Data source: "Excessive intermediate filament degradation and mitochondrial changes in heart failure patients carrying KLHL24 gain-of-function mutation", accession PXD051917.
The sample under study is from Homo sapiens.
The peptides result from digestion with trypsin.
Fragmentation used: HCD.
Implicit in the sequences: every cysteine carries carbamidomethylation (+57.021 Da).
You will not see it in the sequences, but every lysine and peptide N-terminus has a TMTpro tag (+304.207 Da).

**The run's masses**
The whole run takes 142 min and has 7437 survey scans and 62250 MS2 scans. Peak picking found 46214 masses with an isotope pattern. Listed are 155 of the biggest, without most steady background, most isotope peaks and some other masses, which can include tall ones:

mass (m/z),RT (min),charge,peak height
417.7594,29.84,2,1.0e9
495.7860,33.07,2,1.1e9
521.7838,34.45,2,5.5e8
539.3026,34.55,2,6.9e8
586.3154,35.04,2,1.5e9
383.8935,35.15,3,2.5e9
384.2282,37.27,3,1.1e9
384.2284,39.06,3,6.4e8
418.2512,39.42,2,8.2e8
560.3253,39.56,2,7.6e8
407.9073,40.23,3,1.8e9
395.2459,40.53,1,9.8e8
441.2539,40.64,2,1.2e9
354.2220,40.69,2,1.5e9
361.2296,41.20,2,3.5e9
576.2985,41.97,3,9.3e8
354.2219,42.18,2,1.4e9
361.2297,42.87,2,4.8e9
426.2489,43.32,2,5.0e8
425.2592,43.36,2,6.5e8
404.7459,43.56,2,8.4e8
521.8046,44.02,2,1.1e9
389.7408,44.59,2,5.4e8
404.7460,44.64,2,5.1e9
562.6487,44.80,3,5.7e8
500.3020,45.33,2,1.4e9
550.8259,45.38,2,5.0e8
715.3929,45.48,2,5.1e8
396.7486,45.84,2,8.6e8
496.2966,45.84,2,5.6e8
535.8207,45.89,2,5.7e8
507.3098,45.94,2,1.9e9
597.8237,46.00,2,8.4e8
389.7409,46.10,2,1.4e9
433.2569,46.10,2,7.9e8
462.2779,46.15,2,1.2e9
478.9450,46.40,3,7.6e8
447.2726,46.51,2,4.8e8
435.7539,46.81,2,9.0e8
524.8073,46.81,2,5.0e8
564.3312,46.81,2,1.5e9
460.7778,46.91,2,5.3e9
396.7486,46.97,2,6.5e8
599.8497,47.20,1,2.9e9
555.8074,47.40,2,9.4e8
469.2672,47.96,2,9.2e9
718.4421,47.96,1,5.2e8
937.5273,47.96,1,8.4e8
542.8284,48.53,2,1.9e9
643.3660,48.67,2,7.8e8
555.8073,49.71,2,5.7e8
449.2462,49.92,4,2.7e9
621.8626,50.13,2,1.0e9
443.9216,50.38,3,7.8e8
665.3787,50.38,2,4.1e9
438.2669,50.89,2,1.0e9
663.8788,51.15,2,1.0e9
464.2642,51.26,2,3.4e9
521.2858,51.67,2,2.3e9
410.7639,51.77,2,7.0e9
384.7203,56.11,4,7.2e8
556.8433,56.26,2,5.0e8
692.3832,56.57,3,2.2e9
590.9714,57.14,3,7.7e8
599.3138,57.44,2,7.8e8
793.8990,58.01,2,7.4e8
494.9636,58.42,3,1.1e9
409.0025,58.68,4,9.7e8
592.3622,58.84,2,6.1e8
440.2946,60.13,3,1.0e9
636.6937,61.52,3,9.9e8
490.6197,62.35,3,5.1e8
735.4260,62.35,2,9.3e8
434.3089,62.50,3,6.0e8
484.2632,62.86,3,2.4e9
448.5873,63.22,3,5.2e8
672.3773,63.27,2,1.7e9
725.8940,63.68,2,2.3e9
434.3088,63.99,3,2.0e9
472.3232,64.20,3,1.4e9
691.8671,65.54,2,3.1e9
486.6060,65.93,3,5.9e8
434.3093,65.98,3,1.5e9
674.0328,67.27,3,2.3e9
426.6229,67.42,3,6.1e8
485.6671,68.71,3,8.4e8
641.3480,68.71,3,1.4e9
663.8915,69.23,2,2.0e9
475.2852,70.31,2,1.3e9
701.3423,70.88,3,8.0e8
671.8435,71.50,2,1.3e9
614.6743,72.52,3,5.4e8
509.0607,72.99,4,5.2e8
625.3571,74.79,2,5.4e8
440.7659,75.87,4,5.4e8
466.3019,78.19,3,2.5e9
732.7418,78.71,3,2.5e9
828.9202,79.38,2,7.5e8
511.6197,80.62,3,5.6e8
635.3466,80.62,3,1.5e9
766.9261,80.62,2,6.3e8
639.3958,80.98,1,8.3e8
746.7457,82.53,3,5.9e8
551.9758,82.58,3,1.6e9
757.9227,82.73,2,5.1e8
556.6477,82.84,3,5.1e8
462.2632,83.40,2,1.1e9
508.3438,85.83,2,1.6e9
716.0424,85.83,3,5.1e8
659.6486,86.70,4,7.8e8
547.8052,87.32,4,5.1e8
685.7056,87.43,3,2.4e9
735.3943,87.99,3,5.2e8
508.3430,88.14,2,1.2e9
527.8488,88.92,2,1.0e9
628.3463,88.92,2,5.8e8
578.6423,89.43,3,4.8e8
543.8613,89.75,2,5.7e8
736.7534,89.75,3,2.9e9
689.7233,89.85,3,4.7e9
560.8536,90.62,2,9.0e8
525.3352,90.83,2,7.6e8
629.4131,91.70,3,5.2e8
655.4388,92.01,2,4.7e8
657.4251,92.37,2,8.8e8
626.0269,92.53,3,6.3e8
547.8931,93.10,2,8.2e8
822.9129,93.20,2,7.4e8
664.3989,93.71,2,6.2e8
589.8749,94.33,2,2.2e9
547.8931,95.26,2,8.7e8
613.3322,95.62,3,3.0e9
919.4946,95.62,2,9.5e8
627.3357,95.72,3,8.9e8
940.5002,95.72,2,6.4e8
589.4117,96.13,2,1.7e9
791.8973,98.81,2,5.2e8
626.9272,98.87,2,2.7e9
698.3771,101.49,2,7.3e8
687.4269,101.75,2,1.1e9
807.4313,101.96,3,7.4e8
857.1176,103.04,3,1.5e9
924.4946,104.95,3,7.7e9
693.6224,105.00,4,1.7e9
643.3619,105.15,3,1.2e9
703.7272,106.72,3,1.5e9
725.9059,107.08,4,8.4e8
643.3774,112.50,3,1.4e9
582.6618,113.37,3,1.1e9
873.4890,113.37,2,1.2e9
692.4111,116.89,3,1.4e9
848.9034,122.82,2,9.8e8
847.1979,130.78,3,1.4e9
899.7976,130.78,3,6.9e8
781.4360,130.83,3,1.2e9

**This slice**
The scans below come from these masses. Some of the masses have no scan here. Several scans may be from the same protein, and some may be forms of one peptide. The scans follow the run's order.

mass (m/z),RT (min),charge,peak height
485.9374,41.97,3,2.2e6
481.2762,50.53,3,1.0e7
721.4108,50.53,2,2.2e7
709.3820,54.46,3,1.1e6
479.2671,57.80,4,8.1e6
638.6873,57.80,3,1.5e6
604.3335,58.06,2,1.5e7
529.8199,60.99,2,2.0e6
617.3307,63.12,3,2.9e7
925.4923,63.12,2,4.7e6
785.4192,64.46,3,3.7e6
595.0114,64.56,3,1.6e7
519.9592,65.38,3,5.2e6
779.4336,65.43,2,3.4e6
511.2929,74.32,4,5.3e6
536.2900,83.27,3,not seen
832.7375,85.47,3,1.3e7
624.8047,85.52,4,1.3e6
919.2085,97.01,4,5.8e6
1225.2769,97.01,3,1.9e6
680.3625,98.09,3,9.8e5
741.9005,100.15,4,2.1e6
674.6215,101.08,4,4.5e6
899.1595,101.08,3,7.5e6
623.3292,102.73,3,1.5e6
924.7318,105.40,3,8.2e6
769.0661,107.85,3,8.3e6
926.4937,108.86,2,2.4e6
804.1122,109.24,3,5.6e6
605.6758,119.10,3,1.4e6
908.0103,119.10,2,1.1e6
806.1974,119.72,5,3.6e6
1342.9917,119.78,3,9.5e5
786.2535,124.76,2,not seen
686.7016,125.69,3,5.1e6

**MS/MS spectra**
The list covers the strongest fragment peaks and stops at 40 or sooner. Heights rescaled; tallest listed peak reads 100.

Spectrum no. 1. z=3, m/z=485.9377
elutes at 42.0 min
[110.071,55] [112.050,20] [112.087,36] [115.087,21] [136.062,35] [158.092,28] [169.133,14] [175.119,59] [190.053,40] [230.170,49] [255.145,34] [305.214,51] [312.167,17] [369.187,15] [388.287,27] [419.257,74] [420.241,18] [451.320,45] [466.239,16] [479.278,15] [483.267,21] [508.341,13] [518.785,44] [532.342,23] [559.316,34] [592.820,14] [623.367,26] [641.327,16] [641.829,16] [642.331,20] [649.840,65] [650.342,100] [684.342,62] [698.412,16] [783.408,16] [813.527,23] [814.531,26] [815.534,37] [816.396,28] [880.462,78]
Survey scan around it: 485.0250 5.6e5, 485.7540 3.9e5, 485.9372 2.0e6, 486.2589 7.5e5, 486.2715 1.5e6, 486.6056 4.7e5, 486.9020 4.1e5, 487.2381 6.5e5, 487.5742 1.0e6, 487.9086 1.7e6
Assignment: DRPVGGSPGGPR
Match probability: 0.99
Runners-up: none found
Source protein: E3 ubiquitin-protein ligase ZNRF2 (ZNRF2, Q8NHG8)
Assignments: {"immonium R-NH3": 112.087, "y1-NH3": 158.092, "y1": 175.119, "y2-NH3": 255.145, "whole tag": 305.214, "y3-NH3": 312.167, "y4-NH3": 369.187, "b1": 420.241, "y5-NH3": 466.239, "y5": 483.267, "y11(2+)": 518.785, "b2-NH3": 559.316, "b10(2+)": 592.820, "y8": 684.342, "y9": 783.408, "y10": 880.462}

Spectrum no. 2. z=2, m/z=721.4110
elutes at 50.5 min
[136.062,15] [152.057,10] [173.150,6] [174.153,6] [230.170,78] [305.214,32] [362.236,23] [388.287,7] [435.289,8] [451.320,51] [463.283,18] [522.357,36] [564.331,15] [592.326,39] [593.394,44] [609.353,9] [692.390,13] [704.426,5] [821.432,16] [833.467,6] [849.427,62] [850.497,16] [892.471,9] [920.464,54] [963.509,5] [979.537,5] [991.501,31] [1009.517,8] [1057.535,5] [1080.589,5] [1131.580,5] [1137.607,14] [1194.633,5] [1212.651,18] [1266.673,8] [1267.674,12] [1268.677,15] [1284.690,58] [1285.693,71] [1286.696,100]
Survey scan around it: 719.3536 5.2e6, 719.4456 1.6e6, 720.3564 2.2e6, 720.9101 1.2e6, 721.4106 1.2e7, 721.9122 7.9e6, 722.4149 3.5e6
Assignment: GTEQEAAK
Match probability: 0.99
Runners-up: none found
Source protein: Thyroid hormone receptor-associated protein 3 (THRAP3, Q9Y2W1)
Assignments: {"whole tag": 305.214, "b1": 362.236, "a2": 435.289, "y1": 451.320, "b2": 463.283, "y2": 522.357, "a3": 564.331, "b3": 592.326, "y3": 593.394, "y4-H2O": 704.426, "a5": 821.432, "y5-NH3": 833.467, "b5": 849.427, "y5": 850.497, "a6": 892.471, "b6": 920.464, "a7": 963.509, "y6": 979.537, "b7": 991.501, "y7": 1080.589}

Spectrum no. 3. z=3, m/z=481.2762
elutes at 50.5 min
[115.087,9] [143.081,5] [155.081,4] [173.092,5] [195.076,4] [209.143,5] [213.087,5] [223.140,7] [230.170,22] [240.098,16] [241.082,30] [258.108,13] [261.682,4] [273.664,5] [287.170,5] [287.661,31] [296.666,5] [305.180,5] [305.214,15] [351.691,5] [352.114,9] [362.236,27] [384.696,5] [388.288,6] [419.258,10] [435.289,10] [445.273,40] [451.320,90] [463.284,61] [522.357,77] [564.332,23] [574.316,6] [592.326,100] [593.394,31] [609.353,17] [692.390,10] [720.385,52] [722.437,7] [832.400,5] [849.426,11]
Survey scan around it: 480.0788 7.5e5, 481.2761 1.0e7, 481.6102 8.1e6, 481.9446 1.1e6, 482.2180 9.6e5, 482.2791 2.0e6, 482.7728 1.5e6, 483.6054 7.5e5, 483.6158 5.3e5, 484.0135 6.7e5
The same neutral mass as scan 2, at another charge and at about the same time. Recurring here: that scan's b1, b2, b3, b5, y1, y2 and y3.
Assignment: GTEQEAAK
Match probability: 0.99
Runners-up: none found
Source protein: Thyroid hormone receptor-associated protein 3 (THRAP3, Q9Y2W1)
Assignments: {"internal AA-CO": 115.087, "internal AA": 143.081, "internal EQ-H2O": 240.098, "internal EQ": 258.108, "y2(2+)": 261.682, "whole tag": 305.214, "b1": 362.236, "a2": 435.289, "b2-H2O": 445.273, "y1": 451.320, "b2": 463.284, "y2": 522.357, "a3": 564.332, "b3-H2O": 574.316, "b3": 592.326, "y3": 593.394, "a4": 692.390, "b4": 720.385, "y4": 722.437, "b5-NH3": 832.400, "b5": 849.426}

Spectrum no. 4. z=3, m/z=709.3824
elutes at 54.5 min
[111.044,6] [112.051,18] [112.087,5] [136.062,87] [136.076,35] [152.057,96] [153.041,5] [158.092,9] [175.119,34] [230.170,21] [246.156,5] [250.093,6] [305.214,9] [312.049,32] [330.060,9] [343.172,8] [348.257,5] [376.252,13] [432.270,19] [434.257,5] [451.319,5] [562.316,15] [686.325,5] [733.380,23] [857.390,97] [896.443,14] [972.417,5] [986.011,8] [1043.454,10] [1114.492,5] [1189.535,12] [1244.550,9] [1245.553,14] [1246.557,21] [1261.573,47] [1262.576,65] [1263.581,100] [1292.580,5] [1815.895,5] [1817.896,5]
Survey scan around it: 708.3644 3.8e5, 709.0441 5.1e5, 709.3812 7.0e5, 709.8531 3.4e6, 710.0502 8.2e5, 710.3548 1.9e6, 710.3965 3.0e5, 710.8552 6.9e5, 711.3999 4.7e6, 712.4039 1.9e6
Assignment: NSTQPEKESNLDR
Match probability: 0.60
Runners-up: none found
Source protein: E3 ubiquitin-protein ligase RBBP6 (RBBP6, Q7Z6E9), if the peptide is right
Assignments: {"immonium R-NH3": 112.087, "y1-NH3": 158.092, "y1": 175.119, "whole tag": 305.214}
Looks chimeric with: AADGNYYNAR/2 at m/z 709.85, with y2 246.156, b3 562.316, y5 686.325, b5 733.380, y7 857.390, b6 896.443, y8 972.417, y9 1043.454

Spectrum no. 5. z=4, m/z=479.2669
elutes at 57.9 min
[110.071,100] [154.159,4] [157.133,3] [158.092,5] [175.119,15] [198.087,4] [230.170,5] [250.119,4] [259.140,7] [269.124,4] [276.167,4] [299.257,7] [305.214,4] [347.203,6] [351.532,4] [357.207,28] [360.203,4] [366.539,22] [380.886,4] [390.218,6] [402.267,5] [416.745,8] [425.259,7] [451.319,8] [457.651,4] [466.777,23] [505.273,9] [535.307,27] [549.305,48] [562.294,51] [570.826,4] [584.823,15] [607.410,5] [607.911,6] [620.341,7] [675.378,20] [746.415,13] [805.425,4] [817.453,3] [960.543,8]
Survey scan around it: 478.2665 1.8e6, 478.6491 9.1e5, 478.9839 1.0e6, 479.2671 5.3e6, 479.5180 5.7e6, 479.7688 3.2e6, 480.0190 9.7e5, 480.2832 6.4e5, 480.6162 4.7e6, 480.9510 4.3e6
Assignment: ERELQHAALGGTATR
Match probability: 0.99
Runners-up: none found
Source protein: Secretory carrier-associated membrane protein 3 (SCAMP3, O14828)
Assignments: {"immonium H": 110.071, "y1-NH3": 158.092, "y1": 175.119, "y2-NH3": 259.140, "y2": 276.167, "whole tag": 305.214, "y3": 347.203, "b3(2+)": 360.203, "b6(3+)": 366.539, "b7(3+)": 390.218, "b4(2+)": 416.745, "y5": 505.273, "b6(2+)": 549.305, "y6": 562.294, "b7(2+)": 584.823, "b8(2+)": 620.341, "y7": 675.378, "y8": 746.415, "y9": 817.453, "b5": 960.543}

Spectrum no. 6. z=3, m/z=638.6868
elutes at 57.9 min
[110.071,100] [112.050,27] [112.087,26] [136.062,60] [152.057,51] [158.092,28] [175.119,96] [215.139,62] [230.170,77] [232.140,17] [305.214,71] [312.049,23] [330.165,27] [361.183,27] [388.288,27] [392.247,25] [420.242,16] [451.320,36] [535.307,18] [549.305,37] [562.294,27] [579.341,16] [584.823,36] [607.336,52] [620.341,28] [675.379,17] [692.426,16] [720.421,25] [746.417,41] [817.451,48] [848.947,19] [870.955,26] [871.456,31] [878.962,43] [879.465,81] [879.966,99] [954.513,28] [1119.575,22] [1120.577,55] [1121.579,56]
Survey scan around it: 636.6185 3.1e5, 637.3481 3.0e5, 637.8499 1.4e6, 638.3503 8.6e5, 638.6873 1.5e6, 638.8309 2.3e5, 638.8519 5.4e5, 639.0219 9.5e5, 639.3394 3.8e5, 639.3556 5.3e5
Same neutral mass as scan 5, at another charge and at about the same time. Shared peaks include scan 5's b6(2+), b7(2+), b8(2+), y1, y6, y7, y8 and y9.
Assignment: ERELQHAALGGTATR
Match probability: 0.90
Runners-up: none found
Source protein: Secretory carrier-associated membrane protein 3 (SCAMP3, O14828)
Assignments: {"immonium H": 110.071, "immonium R-NH3": 112.087, "y1-NH3": 158.092, "y1": 175.119, "whole tag": 305.214, "b6(2+)": 549.305, "y6": 562.294, "b7(2+)": 584.823, "b8(2+)": 620.341, "y7": 675.379, "y8": 746.417, "y9": 817.451, "y10": 954.513}

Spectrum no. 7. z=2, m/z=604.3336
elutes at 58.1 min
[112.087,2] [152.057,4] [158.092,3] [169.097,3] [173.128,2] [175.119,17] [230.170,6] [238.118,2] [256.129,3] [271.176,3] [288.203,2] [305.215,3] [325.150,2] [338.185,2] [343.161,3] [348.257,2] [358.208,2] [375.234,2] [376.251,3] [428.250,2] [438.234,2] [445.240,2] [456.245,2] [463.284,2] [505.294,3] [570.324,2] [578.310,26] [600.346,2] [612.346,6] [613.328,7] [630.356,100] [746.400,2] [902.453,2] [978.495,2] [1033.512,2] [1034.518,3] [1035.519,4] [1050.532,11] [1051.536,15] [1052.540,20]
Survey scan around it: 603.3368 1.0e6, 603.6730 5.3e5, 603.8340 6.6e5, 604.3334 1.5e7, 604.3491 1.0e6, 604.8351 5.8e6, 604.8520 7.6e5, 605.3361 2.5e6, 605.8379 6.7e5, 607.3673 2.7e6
Assignment: ASDPASSLR
Match probability: 0.99
Runners-up: none found
Source protein: RalBP1-associated Eps domain-containing protein 1 (REPS1, Q96D71)
Assignments: {"immonium R-NH3": 112.087, "y1-NH3": 158.092, "internal PA": 169.097, "y1": 175.119, "internal PAS-H2O": 238.118, "internal PAS": 256.129, "y2-NH3": 271.176, "y2": 288.203, "whole tag": 305.215, "internal PASS": 343.161, "a1": 348.257, "y3-NH3": 358.208, "y3": 375.234, "b1": 376.251, "y4-NH3": 445.240, "internal PASSL": 456.245, "b2": 463.284, "b3": 578.310, "y6-H2O": 612.346, "y6-NH3": 613.328, "y6": 630.356, "b5": 746.400, "b7-H2O": 902.453}

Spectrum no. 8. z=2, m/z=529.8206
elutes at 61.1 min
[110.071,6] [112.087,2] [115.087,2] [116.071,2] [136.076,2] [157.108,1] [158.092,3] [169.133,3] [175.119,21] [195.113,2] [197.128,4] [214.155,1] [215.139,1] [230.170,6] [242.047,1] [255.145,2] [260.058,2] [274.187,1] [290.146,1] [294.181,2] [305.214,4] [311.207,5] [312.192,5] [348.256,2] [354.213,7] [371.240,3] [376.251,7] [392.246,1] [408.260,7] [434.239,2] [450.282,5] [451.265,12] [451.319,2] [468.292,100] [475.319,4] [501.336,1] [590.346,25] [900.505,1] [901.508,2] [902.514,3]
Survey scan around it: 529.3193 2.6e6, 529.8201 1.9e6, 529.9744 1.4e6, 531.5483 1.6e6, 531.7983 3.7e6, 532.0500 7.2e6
Assignment: AVDPPVR as its M+1 isotope
Match probability: 0.99
Runners-up: none found
Source protein: Olfactomedin-like protein 2A (OLFML2A, Q68BL7)
Assignments: {"immonium R-NH3": 112.087, "y1-H2O": 157.108, "y1-NH3": 158.092, "internal PV-CO": 169.133, "y1": 175.119, "internal PP": 195.113, "internal PV": 197.128, "y2": 274.187, "internal PPV": 294.181, "whole tag": 305.214, "a1": 348.256, "y3-NH3": 354.213, "y3": 371.240, "b1": 376.251, "y4-H2O": 450.282, "y4-NH3": 451.265, "y4": 468.292, "b2": 475.319, "b3": 590.346}

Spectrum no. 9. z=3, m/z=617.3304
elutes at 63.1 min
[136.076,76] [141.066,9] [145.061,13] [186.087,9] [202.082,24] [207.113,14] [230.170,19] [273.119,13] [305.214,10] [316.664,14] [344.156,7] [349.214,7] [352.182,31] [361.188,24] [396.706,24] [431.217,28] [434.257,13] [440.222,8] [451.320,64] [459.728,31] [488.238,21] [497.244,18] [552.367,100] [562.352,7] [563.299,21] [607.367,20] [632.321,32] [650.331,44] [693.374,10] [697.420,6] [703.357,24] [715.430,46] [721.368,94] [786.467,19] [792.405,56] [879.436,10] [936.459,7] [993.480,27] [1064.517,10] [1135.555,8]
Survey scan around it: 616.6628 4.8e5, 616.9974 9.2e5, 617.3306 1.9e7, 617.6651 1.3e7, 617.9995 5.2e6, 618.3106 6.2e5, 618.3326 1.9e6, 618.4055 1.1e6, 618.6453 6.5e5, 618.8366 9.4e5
Assignment: EESAASGGAAYTK
Match probability: 0.99
Runners-up: none found
Source protein: Thyroid hormone receptor-associated protein 3 (THRAP3, Q9Y2W1)
Assignments: {"immonium Y": 136.076, "internal SG": 145.061, "internal GGA": 186.087, "internal SGG": 202.082, "internal ASGG": 273.119, "whole tag": 305.214, "y3-H2O(2+)": 349.214, "b1": 434.257, "y1": 451.320, "y2": 552.367, "b2": 563.299, "b3-H2O": 632.321, "b3": 650.331, "a4": 693.374, "y3-H2O": 697.420, "b4-H2O": 703.357, "y3": 715.430, "b4": 721.368, "y4": 786.467, "b5": 792.405, "b6": 879.436, "b7": 936.459, "b8": 993.480, "b9": 1064.517, "b10": 1135.555}

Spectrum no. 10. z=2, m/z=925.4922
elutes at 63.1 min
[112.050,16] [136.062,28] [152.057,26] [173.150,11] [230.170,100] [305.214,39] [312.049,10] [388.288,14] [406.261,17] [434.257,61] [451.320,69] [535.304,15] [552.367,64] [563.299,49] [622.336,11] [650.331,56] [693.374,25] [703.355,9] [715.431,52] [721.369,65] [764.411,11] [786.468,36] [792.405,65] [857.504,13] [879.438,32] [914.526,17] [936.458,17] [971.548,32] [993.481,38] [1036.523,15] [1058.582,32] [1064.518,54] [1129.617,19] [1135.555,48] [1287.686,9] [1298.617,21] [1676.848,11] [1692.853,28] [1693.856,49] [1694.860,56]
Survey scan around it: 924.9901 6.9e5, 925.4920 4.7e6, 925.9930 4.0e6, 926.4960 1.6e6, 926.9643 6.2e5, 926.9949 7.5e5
The same neutral mass as scan 9, in a different charge state and at about the same time. The peaks in common include that scan's b7, b8, b9, b10, y1, y2, y3 and y4.
Assignment: EESAASGGAAYTK
Match probability: 0.99
Runners-up: none found
Source protein: Thyroid hormone receptor-associated protein 3 (THRAP3, Q9Y2W1)
Assignments: {"whole tag": 305.214, "a1": 406.261, "b1": 434.257, "y1": 451.320, "a2": 535.304, "y2": 552.367, "b2": 563.299, "a3": 622.336, "b3": 650.331, "a4": 693.374, "b4-H2O": 703.355, "y3": 715.431, "b4": 721.369, "a5": 764.411, "y4": 786.468, "b5": 792.405, "y5": 857.504, "b6": 879.438, "y6": 914.526, "b7": 936.458, "y7": 971.548, "b8": 993.481, "a9": 1036.523, "y8": 1058.582, "b9": 1064.518, "y9": 1129.617, "b10": 1135.555, "y11": 1287.686, "b11": 1298.617}

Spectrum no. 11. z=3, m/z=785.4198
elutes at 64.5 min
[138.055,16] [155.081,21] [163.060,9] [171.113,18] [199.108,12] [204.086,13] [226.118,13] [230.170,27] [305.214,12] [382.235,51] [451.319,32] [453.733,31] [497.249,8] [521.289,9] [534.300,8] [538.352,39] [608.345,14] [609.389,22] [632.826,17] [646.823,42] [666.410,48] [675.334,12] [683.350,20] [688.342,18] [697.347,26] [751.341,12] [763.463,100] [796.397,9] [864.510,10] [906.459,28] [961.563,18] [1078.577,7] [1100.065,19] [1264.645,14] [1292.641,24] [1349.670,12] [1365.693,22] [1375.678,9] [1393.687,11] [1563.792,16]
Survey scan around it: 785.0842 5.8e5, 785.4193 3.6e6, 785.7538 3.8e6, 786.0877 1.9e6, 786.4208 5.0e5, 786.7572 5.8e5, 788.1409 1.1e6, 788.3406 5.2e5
Assignment: TDRGGDSIGETPTPGASK
Match probability: 0.99
Runners-up: none found
Source protein: Splicing factor 3B subunit 1 (SF3B1, O75533)
Assignments: {"internal PG": 155.081, "internal IG": 171.113, "internal TP": 199.108, "internal PGA": 226.118, "whole tag": 305.214, "y5(2+)": 382.235, "y1": 451.319, "b6(2+)": 453.733, "b7(2+)": 497.249, "b2": 521.289, "y2": 538.352, "y3": 609.389, "b10(2+)": 646.823, "y4": 666.410, "b11-H2O(2+)": 688.342, "b11(2+)": 697.347, "y5": 763.463, "b13(2+)": 796.397, "y6": 864.510, "b6": 906.459, "y7": 961.563, "a10": 1264.645, "b10": 1292.641, "a11": 1365.693, "b11-H2O": 1375.678, "b11": 1393.687}

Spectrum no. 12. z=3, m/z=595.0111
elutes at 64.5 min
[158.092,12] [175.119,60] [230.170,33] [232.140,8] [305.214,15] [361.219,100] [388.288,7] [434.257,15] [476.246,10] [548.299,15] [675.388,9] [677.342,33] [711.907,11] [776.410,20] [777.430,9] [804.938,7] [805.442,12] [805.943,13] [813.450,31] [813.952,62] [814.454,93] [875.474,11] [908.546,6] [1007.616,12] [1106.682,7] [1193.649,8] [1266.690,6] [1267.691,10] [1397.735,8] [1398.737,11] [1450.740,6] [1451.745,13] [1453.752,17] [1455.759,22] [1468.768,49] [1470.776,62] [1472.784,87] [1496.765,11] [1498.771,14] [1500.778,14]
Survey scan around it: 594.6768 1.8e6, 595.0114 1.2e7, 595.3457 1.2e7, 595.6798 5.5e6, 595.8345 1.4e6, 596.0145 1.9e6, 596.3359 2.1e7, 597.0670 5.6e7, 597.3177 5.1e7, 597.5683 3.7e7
Assignment: ENEVVKDSVR
Match probability: 0.99
Runners-up: none found
Source protein: Olfactomedin-like protein 2A (OLFML2A, Q68BL7)
Assignments: {"y1-NH3": 158.092, "y1": 175.119, "whole tag": 305.214, "y3": 361.219, "b1": 434.257, "y4": 476.246, "b2": 548.299, "y9(2+)": 675.388, "b3": 677.342, "b7(2+)": 711.907, "b4": 776.410, "b5": 875.474, "y5": 908.546, "y6": 1007.616, "y7": 1106.682}

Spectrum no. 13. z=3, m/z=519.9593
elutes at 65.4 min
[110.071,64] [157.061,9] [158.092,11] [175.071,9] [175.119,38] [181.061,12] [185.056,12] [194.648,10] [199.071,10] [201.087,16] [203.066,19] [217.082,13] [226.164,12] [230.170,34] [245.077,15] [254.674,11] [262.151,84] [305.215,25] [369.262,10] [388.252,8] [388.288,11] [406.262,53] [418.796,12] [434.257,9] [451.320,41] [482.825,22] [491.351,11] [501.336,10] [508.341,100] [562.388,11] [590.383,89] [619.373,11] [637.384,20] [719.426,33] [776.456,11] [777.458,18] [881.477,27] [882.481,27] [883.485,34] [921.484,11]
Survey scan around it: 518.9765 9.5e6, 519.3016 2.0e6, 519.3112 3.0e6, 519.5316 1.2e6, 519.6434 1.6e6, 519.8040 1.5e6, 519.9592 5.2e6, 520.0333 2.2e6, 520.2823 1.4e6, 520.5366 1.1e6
Assignment: TLAESDEGK
Match probability: 0.99
Runners-up: none found
Source protein: Nuclear cap-binding protein subunit 1 (NCBP1, Q09161)
Assignments: {"internal SD-CO": 175.071, "internal SD-H2O": 185.056, "internal ES-H2O": 199.071, "internal AE": 201.087, "internal SD": 203.066, "internal ES": 217.082, "y1(2+)": 226.164, "internal DE": 245.077, "y2(2+)": 254.674, "whole tag": 305.215, "b1": 406.262, "y1": 451.320, "a2": 491.351, "b2-H2O": 501.336, "y2": 508.341, "a3": 562.388, "b3": 590.383, "y3-H2O": 619.373, "y3": 637.384, "b4": 719.426, "b6": 921.484}

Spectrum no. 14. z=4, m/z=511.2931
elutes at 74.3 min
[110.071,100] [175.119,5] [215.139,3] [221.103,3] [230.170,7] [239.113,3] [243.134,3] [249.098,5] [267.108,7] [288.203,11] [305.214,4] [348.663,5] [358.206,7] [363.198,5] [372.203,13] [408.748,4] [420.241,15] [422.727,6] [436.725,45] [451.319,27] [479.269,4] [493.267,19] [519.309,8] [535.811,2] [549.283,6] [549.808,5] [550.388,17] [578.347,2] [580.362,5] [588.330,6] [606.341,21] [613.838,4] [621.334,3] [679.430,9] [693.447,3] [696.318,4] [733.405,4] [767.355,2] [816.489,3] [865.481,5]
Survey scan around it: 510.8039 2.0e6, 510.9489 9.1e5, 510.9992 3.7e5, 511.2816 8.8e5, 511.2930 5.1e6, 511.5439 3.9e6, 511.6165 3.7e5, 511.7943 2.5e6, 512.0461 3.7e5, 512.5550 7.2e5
Assignment: DVSHEIIQHEVK
Match probability: 0.99
Runners-up: none found
Source protein: E3 ubiquitin-protein ligase RBBP6 (RBBP6, Q7Z6E9)
Assignments: {"immonium H": 110.071, "internal EI-CO": 215.139, "internal HE-CO": 239.113, "internal EI": 243.134, "internal HE-H2O": 249.098, "internal HE": 267.108, "whole tag": 305.214, "b4-H2O(2+)": 363.198, "b4(2+)": 372.203, "y4(2+)": 408.748, "b1": 420.241, "b5(2+)": 436.725, "y1": 451.319, "b6(2+)": 493.267, "b2": 519.309, "b7(2+)": 549.808, "y2": 550.388, "a3": 578.347, "b3-H2O": 588.330, "b3": 606.341, "b8(2+)": 613.838, "y3": 679.430, "y4": 816.489}

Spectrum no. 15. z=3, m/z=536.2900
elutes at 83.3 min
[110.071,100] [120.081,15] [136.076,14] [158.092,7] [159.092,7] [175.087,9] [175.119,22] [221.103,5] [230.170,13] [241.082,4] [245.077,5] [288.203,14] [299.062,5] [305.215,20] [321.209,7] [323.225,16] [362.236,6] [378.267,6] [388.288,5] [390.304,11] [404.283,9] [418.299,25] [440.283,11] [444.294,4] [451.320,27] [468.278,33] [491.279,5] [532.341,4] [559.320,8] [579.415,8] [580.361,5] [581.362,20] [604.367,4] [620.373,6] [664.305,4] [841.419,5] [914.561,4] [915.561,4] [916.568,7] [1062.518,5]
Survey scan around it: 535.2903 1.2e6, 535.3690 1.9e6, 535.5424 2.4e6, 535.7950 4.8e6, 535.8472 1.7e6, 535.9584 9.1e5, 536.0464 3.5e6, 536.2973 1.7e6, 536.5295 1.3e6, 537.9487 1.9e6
Assignment: VQENCIDLVGR
Match probability: 0.90
Runners-up: none found
Source protein: Splicing factor 3B subunit 1 (SF3B1, O75533)
Assignments: {"y1-NH3": 158.092, "y1": 175.119, "whole tag": 305.215, "b1": 404.283, "y4": 444.294, "b2": 532.341, "y5": 559.320}

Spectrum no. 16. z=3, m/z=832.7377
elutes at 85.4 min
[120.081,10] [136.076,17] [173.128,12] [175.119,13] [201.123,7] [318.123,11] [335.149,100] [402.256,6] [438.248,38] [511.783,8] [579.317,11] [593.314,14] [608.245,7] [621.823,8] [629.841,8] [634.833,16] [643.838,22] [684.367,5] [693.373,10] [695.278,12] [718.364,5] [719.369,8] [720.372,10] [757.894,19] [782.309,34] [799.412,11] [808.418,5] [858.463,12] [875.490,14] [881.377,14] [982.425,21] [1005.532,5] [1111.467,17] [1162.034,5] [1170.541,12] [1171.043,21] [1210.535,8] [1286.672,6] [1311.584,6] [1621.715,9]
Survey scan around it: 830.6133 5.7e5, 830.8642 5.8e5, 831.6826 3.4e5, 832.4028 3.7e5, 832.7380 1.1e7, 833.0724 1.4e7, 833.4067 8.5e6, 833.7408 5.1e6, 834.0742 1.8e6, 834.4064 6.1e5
Assignment: ARVEDFYTVETVSSGTDCR
Match probability: 0.99
Runners-up: none found
Source protein: Olfactomedin-like protein 2A (OLFML2A, Q68BL7)
Assignments: {"immonium F": 120.081, "immonium Y": 136.076, "internal TV-CO": 173.128, "y1": 175.119, "internal TV": 201.123, "y2-NH3": 318.123, "y2": 335.149, "b5(2+)": 438.248, "b6(2+)": 511.783, "b7(2+)": 593.314, "y5": 608.245, "b8-H2O(2+)": 634.833, "b8(2+)": 643.838, "b9-H2O(2+)": 684.367, "b9(2+)": 693.373, "y6": 695.278, "b10(2+)": 757.894, "y7": 782.309, "b11-H2O(2+)": 799.412, "b11(2+)": 808.418, "b5-NH3": 858.463, "b5": 875.490, "y8": 881.377, "y9": 982.425, "b6-NH3": 1005.532, "y10": 1111.467, "y11": 1210.535, "b8": 1286.672, "y12": 1311.584, "y14": 1621.715}

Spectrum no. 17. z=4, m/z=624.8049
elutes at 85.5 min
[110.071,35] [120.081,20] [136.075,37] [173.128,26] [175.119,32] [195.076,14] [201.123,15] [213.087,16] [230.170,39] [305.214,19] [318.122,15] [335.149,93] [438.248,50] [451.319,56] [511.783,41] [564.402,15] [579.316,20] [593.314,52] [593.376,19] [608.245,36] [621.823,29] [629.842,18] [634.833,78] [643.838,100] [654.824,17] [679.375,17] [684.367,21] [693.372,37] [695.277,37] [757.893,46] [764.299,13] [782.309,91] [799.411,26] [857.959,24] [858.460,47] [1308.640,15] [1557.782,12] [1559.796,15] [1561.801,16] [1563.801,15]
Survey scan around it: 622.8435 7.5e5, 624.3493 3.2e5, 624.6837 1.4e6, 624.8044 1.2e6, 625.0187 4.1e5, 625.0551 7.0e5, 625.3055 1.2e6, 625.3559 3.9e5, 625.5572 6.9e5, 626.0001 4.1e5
The same neutral mass as scan 16, in a different charge state and at about the same time. Shared peaks include scan 16's b8(2+), b9(2+), b10(2+), y1, y2, y5, y6 and y7.
Assignment: ARVEDFYTVETVSSGTDCR
Match probability: 0.99
Runners-up: none found
Source protein: Olfactomedin-like protein 2A (OLFML2A, Q68BL7)
Assignments: {"immonium F": 120.081, "immonium Y": 136.075, "internal TV-CO": 173.128, "y1": 175.119, "internal TV": 201.123, "whole tag": 305.214, "y2-NH3": 318.122, "y2": 335.149, "b5(2+)": 438.248, "b6(2+)": 511.783, "b7(2+)": 593.314, "y5": 608.245, "b8-H2O(2+)": 634.833, "b8(2+)": 643.838, "b9-H2O(2+)": 684.367, "b9(2+)": 693.372, "y6": 695.277, "b10(2+)": 757.893, "y7-H2O": 764.299, "y7": 782.309, "b11-H2O(2+)": 799.411, "b12(2+)": 857.959, "b5-NH3": 858.460}

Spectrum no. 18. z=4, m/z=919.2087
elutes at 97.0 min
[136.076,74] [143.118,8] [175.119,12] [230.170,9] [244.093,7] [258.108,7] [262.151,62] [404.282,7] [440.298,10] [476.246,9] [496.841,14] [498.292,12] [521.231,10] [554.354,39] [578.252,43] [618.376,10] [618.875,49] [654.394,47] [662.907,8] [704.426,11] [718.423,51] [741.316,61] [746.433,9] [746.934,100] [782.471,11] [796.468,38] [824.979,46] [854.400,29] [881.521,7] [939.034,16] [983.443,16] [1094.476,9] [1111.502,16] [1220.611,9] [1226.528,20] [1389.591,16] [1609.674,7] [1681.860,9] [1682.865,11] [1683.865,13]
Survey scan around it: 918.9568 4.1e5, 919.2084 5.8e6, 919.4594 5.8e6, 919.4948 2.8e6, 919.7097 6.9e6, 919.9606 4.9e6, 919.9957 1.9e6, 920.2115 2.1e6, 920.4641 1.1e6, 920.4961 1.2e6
Assignment: KAALDEAQGVGLDSTGYYDQEIYGGSDSR
Match probability: 0.99
Runners-up: none found
Source protein: Splicing factor 3B subunit 1 (SF3B1, O75533)
Assignments: {"immonium Y": 136.076, "y1": 175.119, "internal DQ": 244.093, "internal QE": 258.108, "y2": 262.151, "b3(2+)": 440.298, "b4(2+)": 496.841, "y5": 521.231, "b5(2+)": 554.354, "y6": 578.252, "b6(2+)": 618.875, "b7(2+)": 654.394, "b8(2+)": 718.423, "y7": 741.316, "b9(2+)": 746.934, "b10(2+)": 796.468, "b11(2+)": 824.979, "y8": 854.400, "b12(2+)": 881.521, "b13(2+)": 939.034, "y9": 983.443, "y10-NH3": 1094.476, "y10": 1111.502, "y11": 1226.528, "y12": 1389.591, "y14": 1609.674}

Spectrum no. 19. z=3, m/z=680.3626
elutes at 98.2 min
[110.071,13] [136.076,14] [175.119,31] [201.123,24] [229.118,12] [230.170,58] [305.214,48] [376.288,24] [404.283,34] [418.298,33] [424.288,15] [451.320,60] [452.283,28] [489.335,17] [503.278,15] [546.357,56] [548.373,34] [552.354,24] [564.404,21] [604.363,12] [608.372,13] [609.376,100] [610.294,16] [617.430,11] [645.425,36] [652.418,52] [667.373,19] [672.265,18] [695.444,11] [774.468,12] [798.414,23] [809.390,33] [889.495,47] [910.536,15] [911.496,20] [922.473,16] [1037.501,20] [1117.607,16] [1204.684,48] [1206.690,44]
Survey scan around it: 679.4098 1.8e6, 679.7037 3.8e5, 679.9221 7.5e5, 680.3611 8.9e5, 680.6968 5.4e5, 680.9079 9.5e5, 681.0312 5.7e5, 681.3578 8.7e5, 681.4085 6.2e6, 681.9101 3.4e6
Assignment: IAGVEDIDIQANSAYR
Match probability: 0.99
Runners-up: none found
Source protein: E3 ubiquitin-protein ligase MGRN1 (MGRN1, O60291)
Assignments: {"immonium Y": 136.076, "y1": 175.119, "whole tag": 305.214, "b1": 418.298, "b2": 489.335, "b3": 546.357, "y5": 610.294, "a4": 617.430, "b4": 645.425, "b5": 774.468, "y7": 809.390, "b6": 889.495, "y8": 922.473, "y9": 1037.501, "b8": 1117.607}

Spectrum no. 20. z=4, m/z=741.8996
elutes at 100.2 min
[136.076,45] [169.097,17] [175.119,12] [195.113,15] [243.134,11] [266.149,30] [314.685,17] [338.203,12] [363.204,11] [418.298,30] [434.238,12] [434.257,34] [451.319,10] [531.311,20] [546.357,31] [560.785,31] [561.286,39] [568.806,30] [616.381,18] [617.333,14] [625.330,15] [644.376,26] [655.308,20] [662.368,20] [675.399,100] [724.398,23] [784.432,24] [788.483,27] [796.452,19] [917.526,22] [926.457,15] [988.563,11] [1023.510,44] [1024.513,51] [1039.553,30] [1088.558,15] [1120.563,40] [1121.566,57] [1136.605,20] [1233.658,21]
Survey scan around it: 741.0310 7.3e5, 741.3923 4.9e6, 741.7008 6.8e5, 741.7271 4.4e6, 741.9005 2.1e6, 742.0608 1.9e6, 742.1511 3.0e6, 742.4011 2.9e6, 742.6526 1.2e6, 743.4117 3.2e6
Assignment: EPPPAYEPPAPAPLPPPSAPSLQPSR
Match probability: 0.90
Runners-up: none found
Source protein: Secretory carrier-associated membrane protein 3 (SCAMP3, O14828)
Assignments: {"immonium Y": 136.076, "y1": 175.119, "internal PPA": 266.149, "internal PPPA": 363.204, "internal PPAPA": 434.238, "b1": 434.257, "b2": 531.311, "y11(2+)": 568.806, "y12(2+)": 617.333, "internal PPPAYE": 655.308, "y7": 784.432, "b5": 796.452, "y10": 1039.553, "b7": 1088.558, "y11": 1136.605, "y12": 1233.658}

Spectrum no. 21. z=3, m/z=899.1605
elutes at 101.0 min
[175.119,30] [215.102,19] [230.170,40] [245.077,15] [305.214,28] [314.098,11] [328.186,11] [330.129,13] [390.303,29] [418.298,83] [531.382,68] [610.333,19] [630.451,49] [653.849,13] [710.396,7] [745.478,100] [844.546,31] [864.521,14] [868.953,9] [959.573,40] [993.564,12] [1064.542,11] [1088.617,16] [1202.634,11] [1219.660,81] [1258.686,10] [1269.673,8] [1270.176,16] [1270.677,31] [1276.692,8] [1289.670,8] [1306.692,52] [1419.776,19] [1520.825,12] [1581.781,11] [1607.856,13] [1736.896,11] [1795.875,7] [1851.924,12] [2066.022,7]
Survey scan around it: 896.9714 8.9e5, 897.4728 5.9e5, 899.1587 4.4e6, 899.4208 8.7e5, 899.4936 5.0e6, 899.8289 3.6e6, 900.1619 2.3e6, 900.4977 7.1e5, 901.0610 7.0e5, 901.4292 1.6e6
Assignment: LLVDVDESTLSPEEQKER
Match probability: 0.99
Runners-up: none found
Source protein: Splicing factor 3B subunit 1 (SF3B1, O75533)
Assignments: {"y1": 175.119, "internal VD": 215.102, "internal DE": 245.077, "whole tag": 305.214, "internal LVD": 328.186, "internal DVD": 330.129, "a1": 390.303, "b1": 418.298, "b2": 531.382, "y7(2+)": 610.333, "b3": 630.451, "y8(2+)": 653.849, "y9(2+)": 710.396, "b4": 745.478, "b5": 844.546, "y4": 864.521, "y12(2+)": 868.953, "b6": 959.573, "y5": 993.564, "b7": 1088.617, "y7-NH3": 1202.634, "y7": 1219.660, "b9-H2O": 1258.686, "b9": 1276.692, "y8-NH3": 1289.670, "y8": 1306.692, "y9": 1419.776, "y10": 1520.825, "y11": 1607.856, "y12": 1736.896, "y13": 1851.924, "y15": 2066.022}

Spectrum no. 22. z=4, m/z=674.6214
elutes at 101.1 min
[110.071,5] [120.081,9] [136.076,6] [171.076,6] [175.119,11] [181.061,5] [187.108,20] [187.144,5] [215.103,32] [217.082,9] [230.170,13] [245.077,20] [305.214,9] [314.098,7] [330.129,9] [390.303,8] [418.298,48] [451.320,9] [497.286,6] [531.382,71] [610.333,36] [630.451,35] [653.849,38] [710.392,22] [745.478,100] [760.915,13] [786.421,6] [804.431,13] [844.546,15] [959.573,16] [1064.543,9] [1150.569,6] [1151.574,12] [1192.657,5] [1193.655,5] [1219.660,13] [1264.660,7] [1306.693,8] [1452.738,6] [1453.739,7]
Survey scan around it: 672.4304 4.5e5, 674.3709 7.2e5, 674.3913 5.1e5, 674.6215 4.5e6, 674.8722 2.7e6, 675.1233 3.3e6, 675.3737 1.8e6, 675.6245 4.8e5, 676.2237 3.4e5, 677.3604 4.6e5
Same neutral mass as scan 21, at another charge and at about the same time. Recurring here: scan 21's b5, b6, y1, y7, y7(2+), y8, y8(2+) and y9(2+).
Assignment: LLVDVDESTLSPEEQKER
Match probability: 0.99
Runners-up: none found
Source protein: Splicing factor 3B subunit 1 (SF3B1, O75533)
Assignments: {"y1": 175.119, "internal VD-CO": 187.108, "internal VD": 215.103, "internal ES": 217.082, "internal DE": 245.077, "whole tag": 305.214, "internal DVD": 330.129, "a1": 390.303, "b1": 418.298, "y5(2+)": 497.286, "b2": 531.382, "y7(2+)": 610.333, "b3": 630.451, "y8(2+)": 653.849, "y9(2+)": 710.392, "b4": 745.478, "y10(2+)": 760.915, "y11(2+)": 804.431, "b5": 844.546, "b6": 959.573, "y7": 1219.660, "y8": 1306.693}

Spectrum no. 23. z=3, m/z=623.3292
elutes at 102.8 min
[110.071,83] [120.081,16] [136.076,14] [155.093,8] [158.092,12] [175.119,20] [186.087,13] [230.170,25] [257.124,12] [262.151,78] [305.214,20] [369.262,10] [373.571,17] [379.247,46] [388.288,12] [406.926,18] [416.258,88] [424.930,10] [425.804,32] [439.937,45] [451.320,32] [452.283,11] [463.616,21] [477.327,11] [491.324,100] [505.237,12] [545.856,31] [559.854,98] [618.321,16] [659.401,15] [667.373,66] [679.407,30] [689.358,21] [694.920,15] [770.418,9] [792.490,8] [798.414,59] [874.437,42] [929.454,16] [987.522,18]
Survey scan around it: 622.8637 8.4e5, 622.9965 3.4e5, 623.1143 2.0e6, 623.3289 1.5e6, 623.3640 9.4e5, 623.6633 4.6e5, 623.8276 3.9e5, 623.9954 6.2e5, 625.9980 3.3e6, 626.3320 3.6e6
Assignment: FTNMMM(+15.99)IGGNK
Match probability: 0.98
Runners-up: none found
Source protein: Small ribosomal subunit protein uS7m (MRPS7, Q9Y2R9)
Assignments: {"immonium F": 120.081, "whole tag": 305.214, "y1": 451.320, "b1": 452.283, "b3": 667.373, "y4": 679.407, "a4": 770.418, "y5": 792.490, "b4": 798.414, "b5": 929.454}
Looks chimeric with: KLMHQAALLGQALQDSR/4 at m/z 622.86, with y1 175.119, y2 262.151, y4 505.237, y5 618.321, y6 689.358, y8 874.437, y9 987.522

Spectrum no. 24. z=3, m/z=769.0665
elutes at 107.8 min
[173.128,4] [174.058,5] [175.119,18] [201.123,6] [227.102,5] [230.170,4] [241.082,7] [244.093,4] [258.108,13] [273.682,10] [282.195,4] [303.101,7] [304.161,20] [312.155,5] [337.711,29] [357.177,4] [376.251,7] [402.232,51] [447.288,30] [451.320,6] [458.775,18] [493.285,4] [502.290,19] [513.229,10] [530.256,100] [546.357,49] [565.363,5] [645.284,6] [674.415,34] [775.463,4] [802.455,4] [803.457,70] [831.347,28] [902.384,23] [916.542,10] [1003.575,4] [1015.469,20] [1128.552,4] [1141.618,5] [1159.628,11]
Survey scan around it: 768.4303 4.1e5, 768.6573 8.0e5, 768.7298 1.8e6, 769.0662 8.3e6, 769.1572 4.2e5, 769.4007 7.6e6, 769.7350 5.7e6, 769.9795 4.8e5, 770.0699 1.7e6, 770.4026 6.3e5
Assignment: AAVQELSSSILAGEDPEER
Match probability: 0.99
Runners-up: none found
Source protein: Presenilin-1 (PSEN1, P49768)
Assignments: {"internal LS-CO": 173.128, "y1": 175.119, "internal LS": 201.123, "internal PE": 227.102, "internal QE": 258.108, "y2": 304.161, "internal VQE": 357.177, "b1": 376.251, "b2": 447.288, "y4-NH3": 513.229, "y4": 530.256, "b3": 546.357, "y5": 645.284, "b4": 674.415, "a5": 775.463, "b5": 803.457, "y7": 831.347, "y8": 902.384, "b6": 916.542, "b7": 1003.575, "y9": 1015.469, "y10": 1128.552, "b9-H2O": 1159.628}

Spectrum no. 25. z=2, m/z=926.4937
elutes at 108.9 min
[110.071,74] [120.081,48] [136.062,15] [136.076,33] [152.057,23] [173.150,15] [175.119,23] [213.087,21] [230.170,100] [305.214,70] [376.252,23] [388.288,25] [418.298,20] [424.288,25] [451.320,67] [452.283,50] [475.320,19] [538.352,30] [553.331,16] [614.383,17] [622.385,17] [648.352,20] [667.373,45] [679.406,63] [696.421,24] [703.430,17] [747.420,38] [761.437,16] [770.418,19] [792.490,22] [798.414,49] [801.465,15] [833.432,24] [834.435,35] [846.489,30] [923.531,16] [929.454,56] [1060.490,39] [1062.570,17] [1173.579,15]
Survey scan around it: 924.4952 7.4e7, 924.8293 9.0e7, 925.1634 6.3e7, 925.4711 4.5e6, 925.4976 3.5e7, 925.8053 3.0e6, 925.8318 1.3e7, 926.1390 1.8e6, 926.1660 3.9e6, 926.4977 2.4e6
Against scan 23, the neutral mass is about 15.99 Da lighter. Recurring here: that scan's b1, b3, b4, b5, y1, y4 and y5.
Assignment: FTNMMMIGGNK
Match probability: 0.99
Runners-up: none found
Source protein: Small ribosomal subunit protein uS7m (MRPS7, Q9Y2R9)
Assignments: {"immonium F": 120.081, "whole tag": 305.214, "a1": 424.288, "y1": 451.320, "b1": 452.283, "b2": 553.331, "y3": 622.385, "b3": 667.373, "y4": 679.406, "a4": 770.418, "y5": 792.490, "b4": 798.414, "y6": 923.531, "b5": 929.454, "b6": 1060.490, "b7": 1173.579}

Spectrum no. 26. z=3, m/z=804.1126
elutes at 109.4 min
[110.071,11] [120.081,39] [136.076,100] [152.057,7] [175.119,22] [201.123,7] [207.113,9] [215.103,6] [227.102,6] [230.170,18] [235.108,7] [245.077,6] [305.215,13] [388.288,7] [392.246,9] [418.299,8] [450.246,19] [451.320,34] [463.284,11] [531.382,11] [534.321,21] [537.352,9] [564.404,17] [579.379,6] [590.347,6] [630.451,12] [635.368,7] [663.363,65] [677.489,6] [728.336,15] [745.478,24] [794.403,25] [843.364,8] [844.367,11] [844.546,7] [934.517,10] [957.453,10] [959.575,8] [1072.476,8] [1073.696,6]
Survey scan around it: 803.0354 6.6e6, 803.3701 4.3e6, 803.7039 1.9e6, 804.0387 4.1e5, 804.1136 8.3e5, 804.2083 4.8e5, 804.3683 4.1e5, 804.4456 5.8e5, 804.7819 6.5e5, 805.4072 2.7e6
Against scan 22, the neutral mass is about 285.14 Da lighter. Shared peaks include scan 22's b1, b2, b3, b4, b5 and b6. Shifted by that mass: that scan's y7 to 934.517 (y5 here).
Assignment: LLVDVDESTLSPEEQK
Match probability: 0.99
Runners-up: none found
Source protein: Splicing factor 3B subunit 1 (SF3B1, O75533)
Assignments: {"whole tag": 305.215, "b1": 418.299, "y1": 451.320, "b2": 531.382, "y2": 579.379, "b3": 630.451, "b4": 745.478, "b5": 844.546, "y5": 934.517, "b6": 959.575}
Looks chimeric with: SAAEMYGSSFDLDYDFQR/3 at m/z 802.70, with y1 175.119, y3 450.246, b2 463.284, b3 534.321, b4 663.363, y5 728.336, b5 794.403, y6 843.364

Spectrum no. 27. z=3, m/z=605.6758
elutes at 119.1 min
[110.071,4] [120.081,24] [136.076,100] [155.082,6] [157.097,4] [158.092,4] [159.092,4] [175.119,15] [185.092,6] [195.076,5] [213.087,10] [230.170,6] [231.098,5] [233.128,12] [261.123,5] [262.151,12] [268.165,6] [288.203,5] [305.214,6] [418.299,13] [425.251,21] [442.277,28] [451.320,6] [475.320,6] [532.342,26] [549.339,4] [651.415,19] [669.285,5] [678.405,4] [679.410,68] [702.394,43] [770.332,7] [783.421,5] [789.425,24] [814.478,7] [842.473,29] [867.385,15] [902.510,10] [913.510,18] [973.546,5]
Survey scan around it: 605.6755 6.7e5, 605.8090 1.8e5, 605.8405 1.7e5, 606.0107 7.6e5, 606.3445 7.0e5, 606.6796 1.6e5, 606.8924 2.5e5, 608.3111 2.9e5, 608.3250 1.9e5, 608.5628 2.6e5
Assignment: IGGFYALSPYPGLR
Match probability: 0.99
Runners-up: none found
Source protein: Sphingomyelin phosphodiesterase (SMPD1, P17405)
Assignments: {"immonium F": 120.081, "immonium Y": 136.076, "internal PG": 155.082, "internal SP-CO": 157.097, "y1-NH3": 158.092, "y1": 175.119, "internal SP": 185.092, "internal PY-CO": 233.128, "internal PY": 261.123, "internal PGL": 268.165, "y2": 288.203, "whole tag": 305.214, "b1": 418.299, "y4-NH3": 425.251, "y4": 442.277, "b2": 475.320, "b3": 532.342, "a4": 651.415, "b4": 679.410, "y6": 702.394, "y7": 789.425, "a5": 814.478, "b5": 842.473, "y8": 902.510, "b6": 913.510, "y9": 973.546}

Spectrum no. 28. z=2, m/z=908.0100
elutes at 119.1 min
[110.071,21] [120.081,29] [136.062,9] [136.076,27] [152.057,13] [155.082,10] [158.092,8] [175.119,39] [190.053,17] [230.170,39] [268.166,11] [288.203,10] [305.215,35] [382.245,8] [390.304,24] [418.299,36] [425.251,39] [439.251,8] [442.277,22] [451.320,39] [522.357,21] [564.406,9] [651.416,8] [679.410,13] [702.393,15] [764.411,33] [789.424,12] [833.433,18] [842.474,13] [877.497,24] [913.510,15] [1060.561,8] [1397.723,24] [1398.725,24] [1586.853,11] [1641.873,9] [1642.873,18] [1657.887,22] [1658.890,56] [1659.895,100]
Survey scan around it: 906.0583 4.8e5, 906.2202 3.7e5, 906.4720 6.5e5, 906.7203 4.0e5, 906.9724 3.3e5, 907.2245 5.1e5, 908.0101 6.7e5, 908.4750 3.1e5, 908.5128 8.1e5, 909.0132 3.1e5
Same neutral mass as scan 27, at another charge and at about the same time. The peaks in common include that scan's b4, b5, b6, y1, y2, y4, y6 and y7.
Assignment: IGGFYALSPYPGLR
Match probability: 0.99
Runners-up: none found
Source protein: Sphingomyelin phosphodiesterase (SMPD1, P17405)
Assignments: {"immonium F": 120.081, "immonium Y": 136.076, "y1-NH3": 158.092, "y1": 175.119, "internal PGL": 268.166, "y2": 288.203, "whole tag": 305.215, "a1": 390.304, "b1": 418.299, "y4-NH3": 425.251, "y4": 442.277, "a4": 651.416, "b4": 679.410, "y6": 702.393, "y7": 789.424, "b5": 842.474, "b6": 913.510, "y13": 1397.723, "y13+i": 1398.725}

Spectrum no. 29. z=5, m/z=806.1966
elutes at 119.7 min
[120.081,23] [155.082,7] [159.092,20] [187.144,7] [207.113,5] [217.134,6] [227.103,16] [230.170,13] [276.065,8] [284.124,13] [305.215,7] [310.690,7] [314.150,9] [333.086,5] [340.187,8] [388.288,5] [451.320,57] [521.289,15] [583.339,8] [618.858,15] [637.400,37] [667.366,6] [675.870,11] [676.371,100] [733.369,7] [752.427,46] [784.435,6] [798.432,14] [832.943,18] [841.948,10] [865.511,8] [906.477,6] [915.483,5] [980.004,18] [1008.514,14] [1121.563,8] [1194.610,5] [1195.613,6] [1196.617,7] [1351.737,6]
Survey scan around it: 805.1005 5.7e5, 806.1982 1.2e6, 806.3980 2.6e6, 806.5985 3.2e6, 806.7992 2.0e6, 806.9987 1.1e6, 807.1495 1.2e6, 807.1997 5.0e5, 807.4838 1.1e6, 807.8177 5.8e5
Assignment: SEPDKADPFSFEGPEIVDCDGCTIDWK
Match probability: 0.99
Runners-up: none found
Source protein: Nucleosome assembly protein 1-like 4 (NAP1L4, Q99733)
Assignments: {"immonium F": 120.081, "internal GP": 155.082, "immonium W": 159.092, "internal EP": 227.103, "internal DC": 276.065, "internal ADP": 284.124, "whole tag": 305.215, "y2-NH3(2+)": 310.690, "internal CDG": 333.086, "internal PEI": 340.187, "y1": 451.320, "b2": 521.289, "b5(2+)": 583.339, "b6(2+)": 618.858, "y2": 637.400, "b7-H2O(2+)": 667.366, "b7(2+)": 676.371, "b4": 733.369, "y3": 752.427, "b9(2+)": 798.432, "b10-H2O(2+)": 832.943, "b10(2+)": 841.948, "y4": 865.511, "b11-H2O(2+)": 906.477, "b11(2+)": 915.483, "b12(2+)": 980.004, "b13(2+)": 1008.514, "b15(2+)": 1121.563, "b7": 1351.737}

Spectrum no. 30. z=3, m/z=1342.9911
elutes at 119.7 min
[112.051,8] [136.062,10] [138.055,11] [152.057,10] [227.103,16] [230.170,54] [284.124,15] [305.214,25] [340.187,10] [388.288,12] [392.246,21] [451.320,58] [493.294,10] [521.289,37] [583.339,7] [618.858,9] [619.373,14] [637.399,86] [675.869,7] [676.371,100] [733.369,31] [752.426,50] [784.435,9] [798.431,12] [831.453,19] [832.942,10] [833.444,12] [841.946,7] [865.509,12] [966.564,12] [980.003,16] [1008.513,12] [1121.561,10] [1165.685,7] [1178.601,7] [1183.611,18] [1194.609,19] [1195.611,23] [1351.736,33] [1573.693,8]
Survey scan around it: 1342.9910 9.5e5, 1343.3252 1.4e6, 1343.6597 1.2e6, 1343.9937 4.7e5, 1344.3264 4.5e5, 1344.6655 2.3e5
Same neutral mass as scan 29, at another charge and at about the same time. Shared peaks include scan 29's b10(2+), b12(2+), b13(2+), b15(2+), y1, y2, y3 and y4.
Assignment: SEPDKADPFSFEGPEIVDCDGCTIDWK
Match probability: 0.99
Runners-up: none found
Source protein: Nucleosome assembly protein 1-like 4 (NAP1L4, Q99733)
Assignments: {"internal EP": 227.103, "internal ADP": 284.124, "whole tag": 305.214, "internal PEI": 340.187, "b1": 392.246, "y1": 451.320, "a2": 493.294, "b2": 521.289, "b5(2+)": 583.339, "b6(2+)": 618.858, "internal DKA": 619.373, "y2": 637.399, "b7(2+)": 676.371, "b4": 733.369, "y3": 752.426, "b9(2+)": 798.431, "internal PDKAD": 831.453, "b10-H2O(2+)": 832.942, "b10-H2O(2+)+i": 833.444, "b10(2+)": 841.946, "y4": 865.509, "y5": 966.564, "b12(2+)": 980.003, "b13(2+)": 1008.513, "b15(2+)": 1121.561, "y7": 1183.611, "b7": 1351.736, "y10": 1573.693}

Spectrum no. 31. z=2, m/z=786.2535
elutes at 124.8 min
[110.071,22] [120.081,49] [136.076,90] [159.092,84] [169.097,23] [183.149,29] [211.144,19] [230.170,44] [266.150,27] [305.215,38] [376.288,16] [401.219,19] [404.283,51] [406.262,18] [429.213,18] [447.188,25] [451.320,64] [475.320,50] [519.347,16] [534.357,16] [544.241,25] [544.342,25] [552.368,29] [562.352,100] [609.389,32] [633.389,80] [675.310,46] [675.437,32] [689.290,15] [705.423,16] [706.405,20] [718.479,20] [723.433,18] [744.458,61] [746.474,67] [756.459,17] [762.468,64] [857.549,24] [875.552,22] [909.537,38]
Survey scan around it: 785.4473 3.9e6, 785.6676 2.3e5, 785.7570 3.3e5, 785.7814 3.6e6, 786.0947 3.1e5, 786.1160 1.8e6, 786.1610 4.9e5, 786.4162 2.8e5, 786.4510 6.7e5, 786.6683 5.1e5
Assignment: unidentified
Seems to contain ions of: TINLYPLTNYTFGTK/3 at m/z 785.45, with y1 451.320, b2 519.347, y2 552.368, y3 609.389, b3 633.389, b4 746.474, y4 756.459, b5 909.537

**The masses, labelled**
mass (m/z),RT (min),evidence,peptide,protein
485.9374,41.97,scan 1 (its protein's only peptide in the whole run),DRPVGGSPGGPR,ZNRF2 (rests on one peptide)
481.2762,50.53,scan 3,GTEQEAAK,THRAP3
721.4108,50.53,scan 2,GTEQEAAK,THRAP3
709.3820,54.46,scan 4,NSTQPEKESNLDR (uncertain),"RBBP6, if the peptide is right"
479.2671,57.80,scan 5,ERELQHAALGGTATR,SCAMP3
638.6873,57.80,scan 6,ERELQHAALGGTATR,SCAMP3
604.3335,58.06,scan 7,ASDPASSLR,REPS1
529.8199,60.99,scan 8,AVDPPVR as its M+1 isotope,OLFML2A
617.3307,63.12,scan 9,EESAASGGAAYTK,THRAP3
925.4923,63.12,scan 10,EESAASGGAAYTK,THRAP3
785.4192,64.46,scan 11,TDRGGDSIGETPTPGASK,SF3B1
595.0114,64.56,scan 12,ENEVVKDSVR,OLFML2A
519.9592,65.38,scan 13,TLAESDEGK,NCBP1
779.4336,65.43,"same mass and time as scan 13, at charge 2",TLAESDEGK,NCBP1
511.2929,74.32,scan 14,DVSHEIIQHEVK,RBBP6
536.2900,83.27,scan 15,VQENCIDLVGR,SF3B1
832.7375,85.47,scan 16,ARVEDFYTVETVSSGTDCR,OLFML2A
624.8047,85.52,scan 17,ARVEDFYTVETVSSGTDCR,OLFML2A
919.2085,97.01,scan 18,KAALDEAQGVGLDSTGYYDQEIYGGSDSR,SF3B1
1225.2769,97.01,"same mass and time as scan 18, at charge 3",KAALDEAQGVGLDSTGYYDQEIYGGSDSR,SF3B1
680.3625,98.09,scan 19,IAGVEDIDIQANSAYR,MGRN1
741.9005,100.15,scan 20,EPPPAYEPPAPAPLPPPSAPSLQPSR,SCAMP3
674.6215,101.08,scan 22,LLVDVDESTLSPEEQKER,SF3B1
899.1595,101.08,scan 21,LLVDVDESTLSPEEQKER,SF3B1
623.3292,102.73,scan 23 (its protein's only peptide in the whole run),FTNMMM(+15.99)IGGNK,MRPS7 (rests on one peptide)
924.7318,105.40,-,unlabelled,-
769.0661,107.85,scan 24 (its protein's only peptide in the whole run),AAVQELSSSILAGEDPEER,PSEN1 (rests on one peptide)
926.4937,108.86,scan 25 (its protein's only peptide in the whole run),FTNMMMIGGNK,MRPS7 (rests on one peptide)
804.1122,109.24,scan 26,LLVDVDESTLSPEEQK,SF3B1
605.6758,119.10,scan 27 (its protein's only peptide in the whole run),IGGFYALSPYPGLR,SMPD1 (rests on one peptide)
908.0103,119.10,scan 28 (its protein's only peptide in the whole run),IGGFYALSPYPGLR,SMPD1 (rests on one peptide)
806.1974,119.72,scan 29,SEPDKADPFSFEGPEIVDCDGCTIDWK,NAP1L4
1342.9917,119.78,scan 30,SEPDKADPFSFEGPEIVDCDGCTIDWK,NAP1L4
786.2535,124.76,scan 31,unlabelled,-
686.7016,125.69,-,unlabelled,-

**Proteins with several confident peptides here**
- Scans 2, 3, 9 and 10: 2 peptides of Thyroid hormone receptor-associated protein 3 (THRAP3, Q9Y2W1). These scans cover residues 334-346 and 661-668 of its 955 residues.
- Scans 5, 6 and 20: 2 peptides of Secretory carrier-associated membrane protein 3 (SCAMP3, O14828). These scans cover residues 48-73 and 117-131 of its 347 residues.
- Scans 8, 12, 16 and 17: 3 peptides of Olfactomedin-like protein 2A (OLFML2A, Q68BL7). These scans cover residues 69-87, 163-172 and 401-407 of its 652 residues.
- Scans 11, 15, 18, 21, 22 and 26: 5 peptides of Splicing factor 3B subunit 1 (SF3B1, O75533). These scans cover residues 22-50, 316-333, 478-495 and 1031-1041 of its 1304 residues.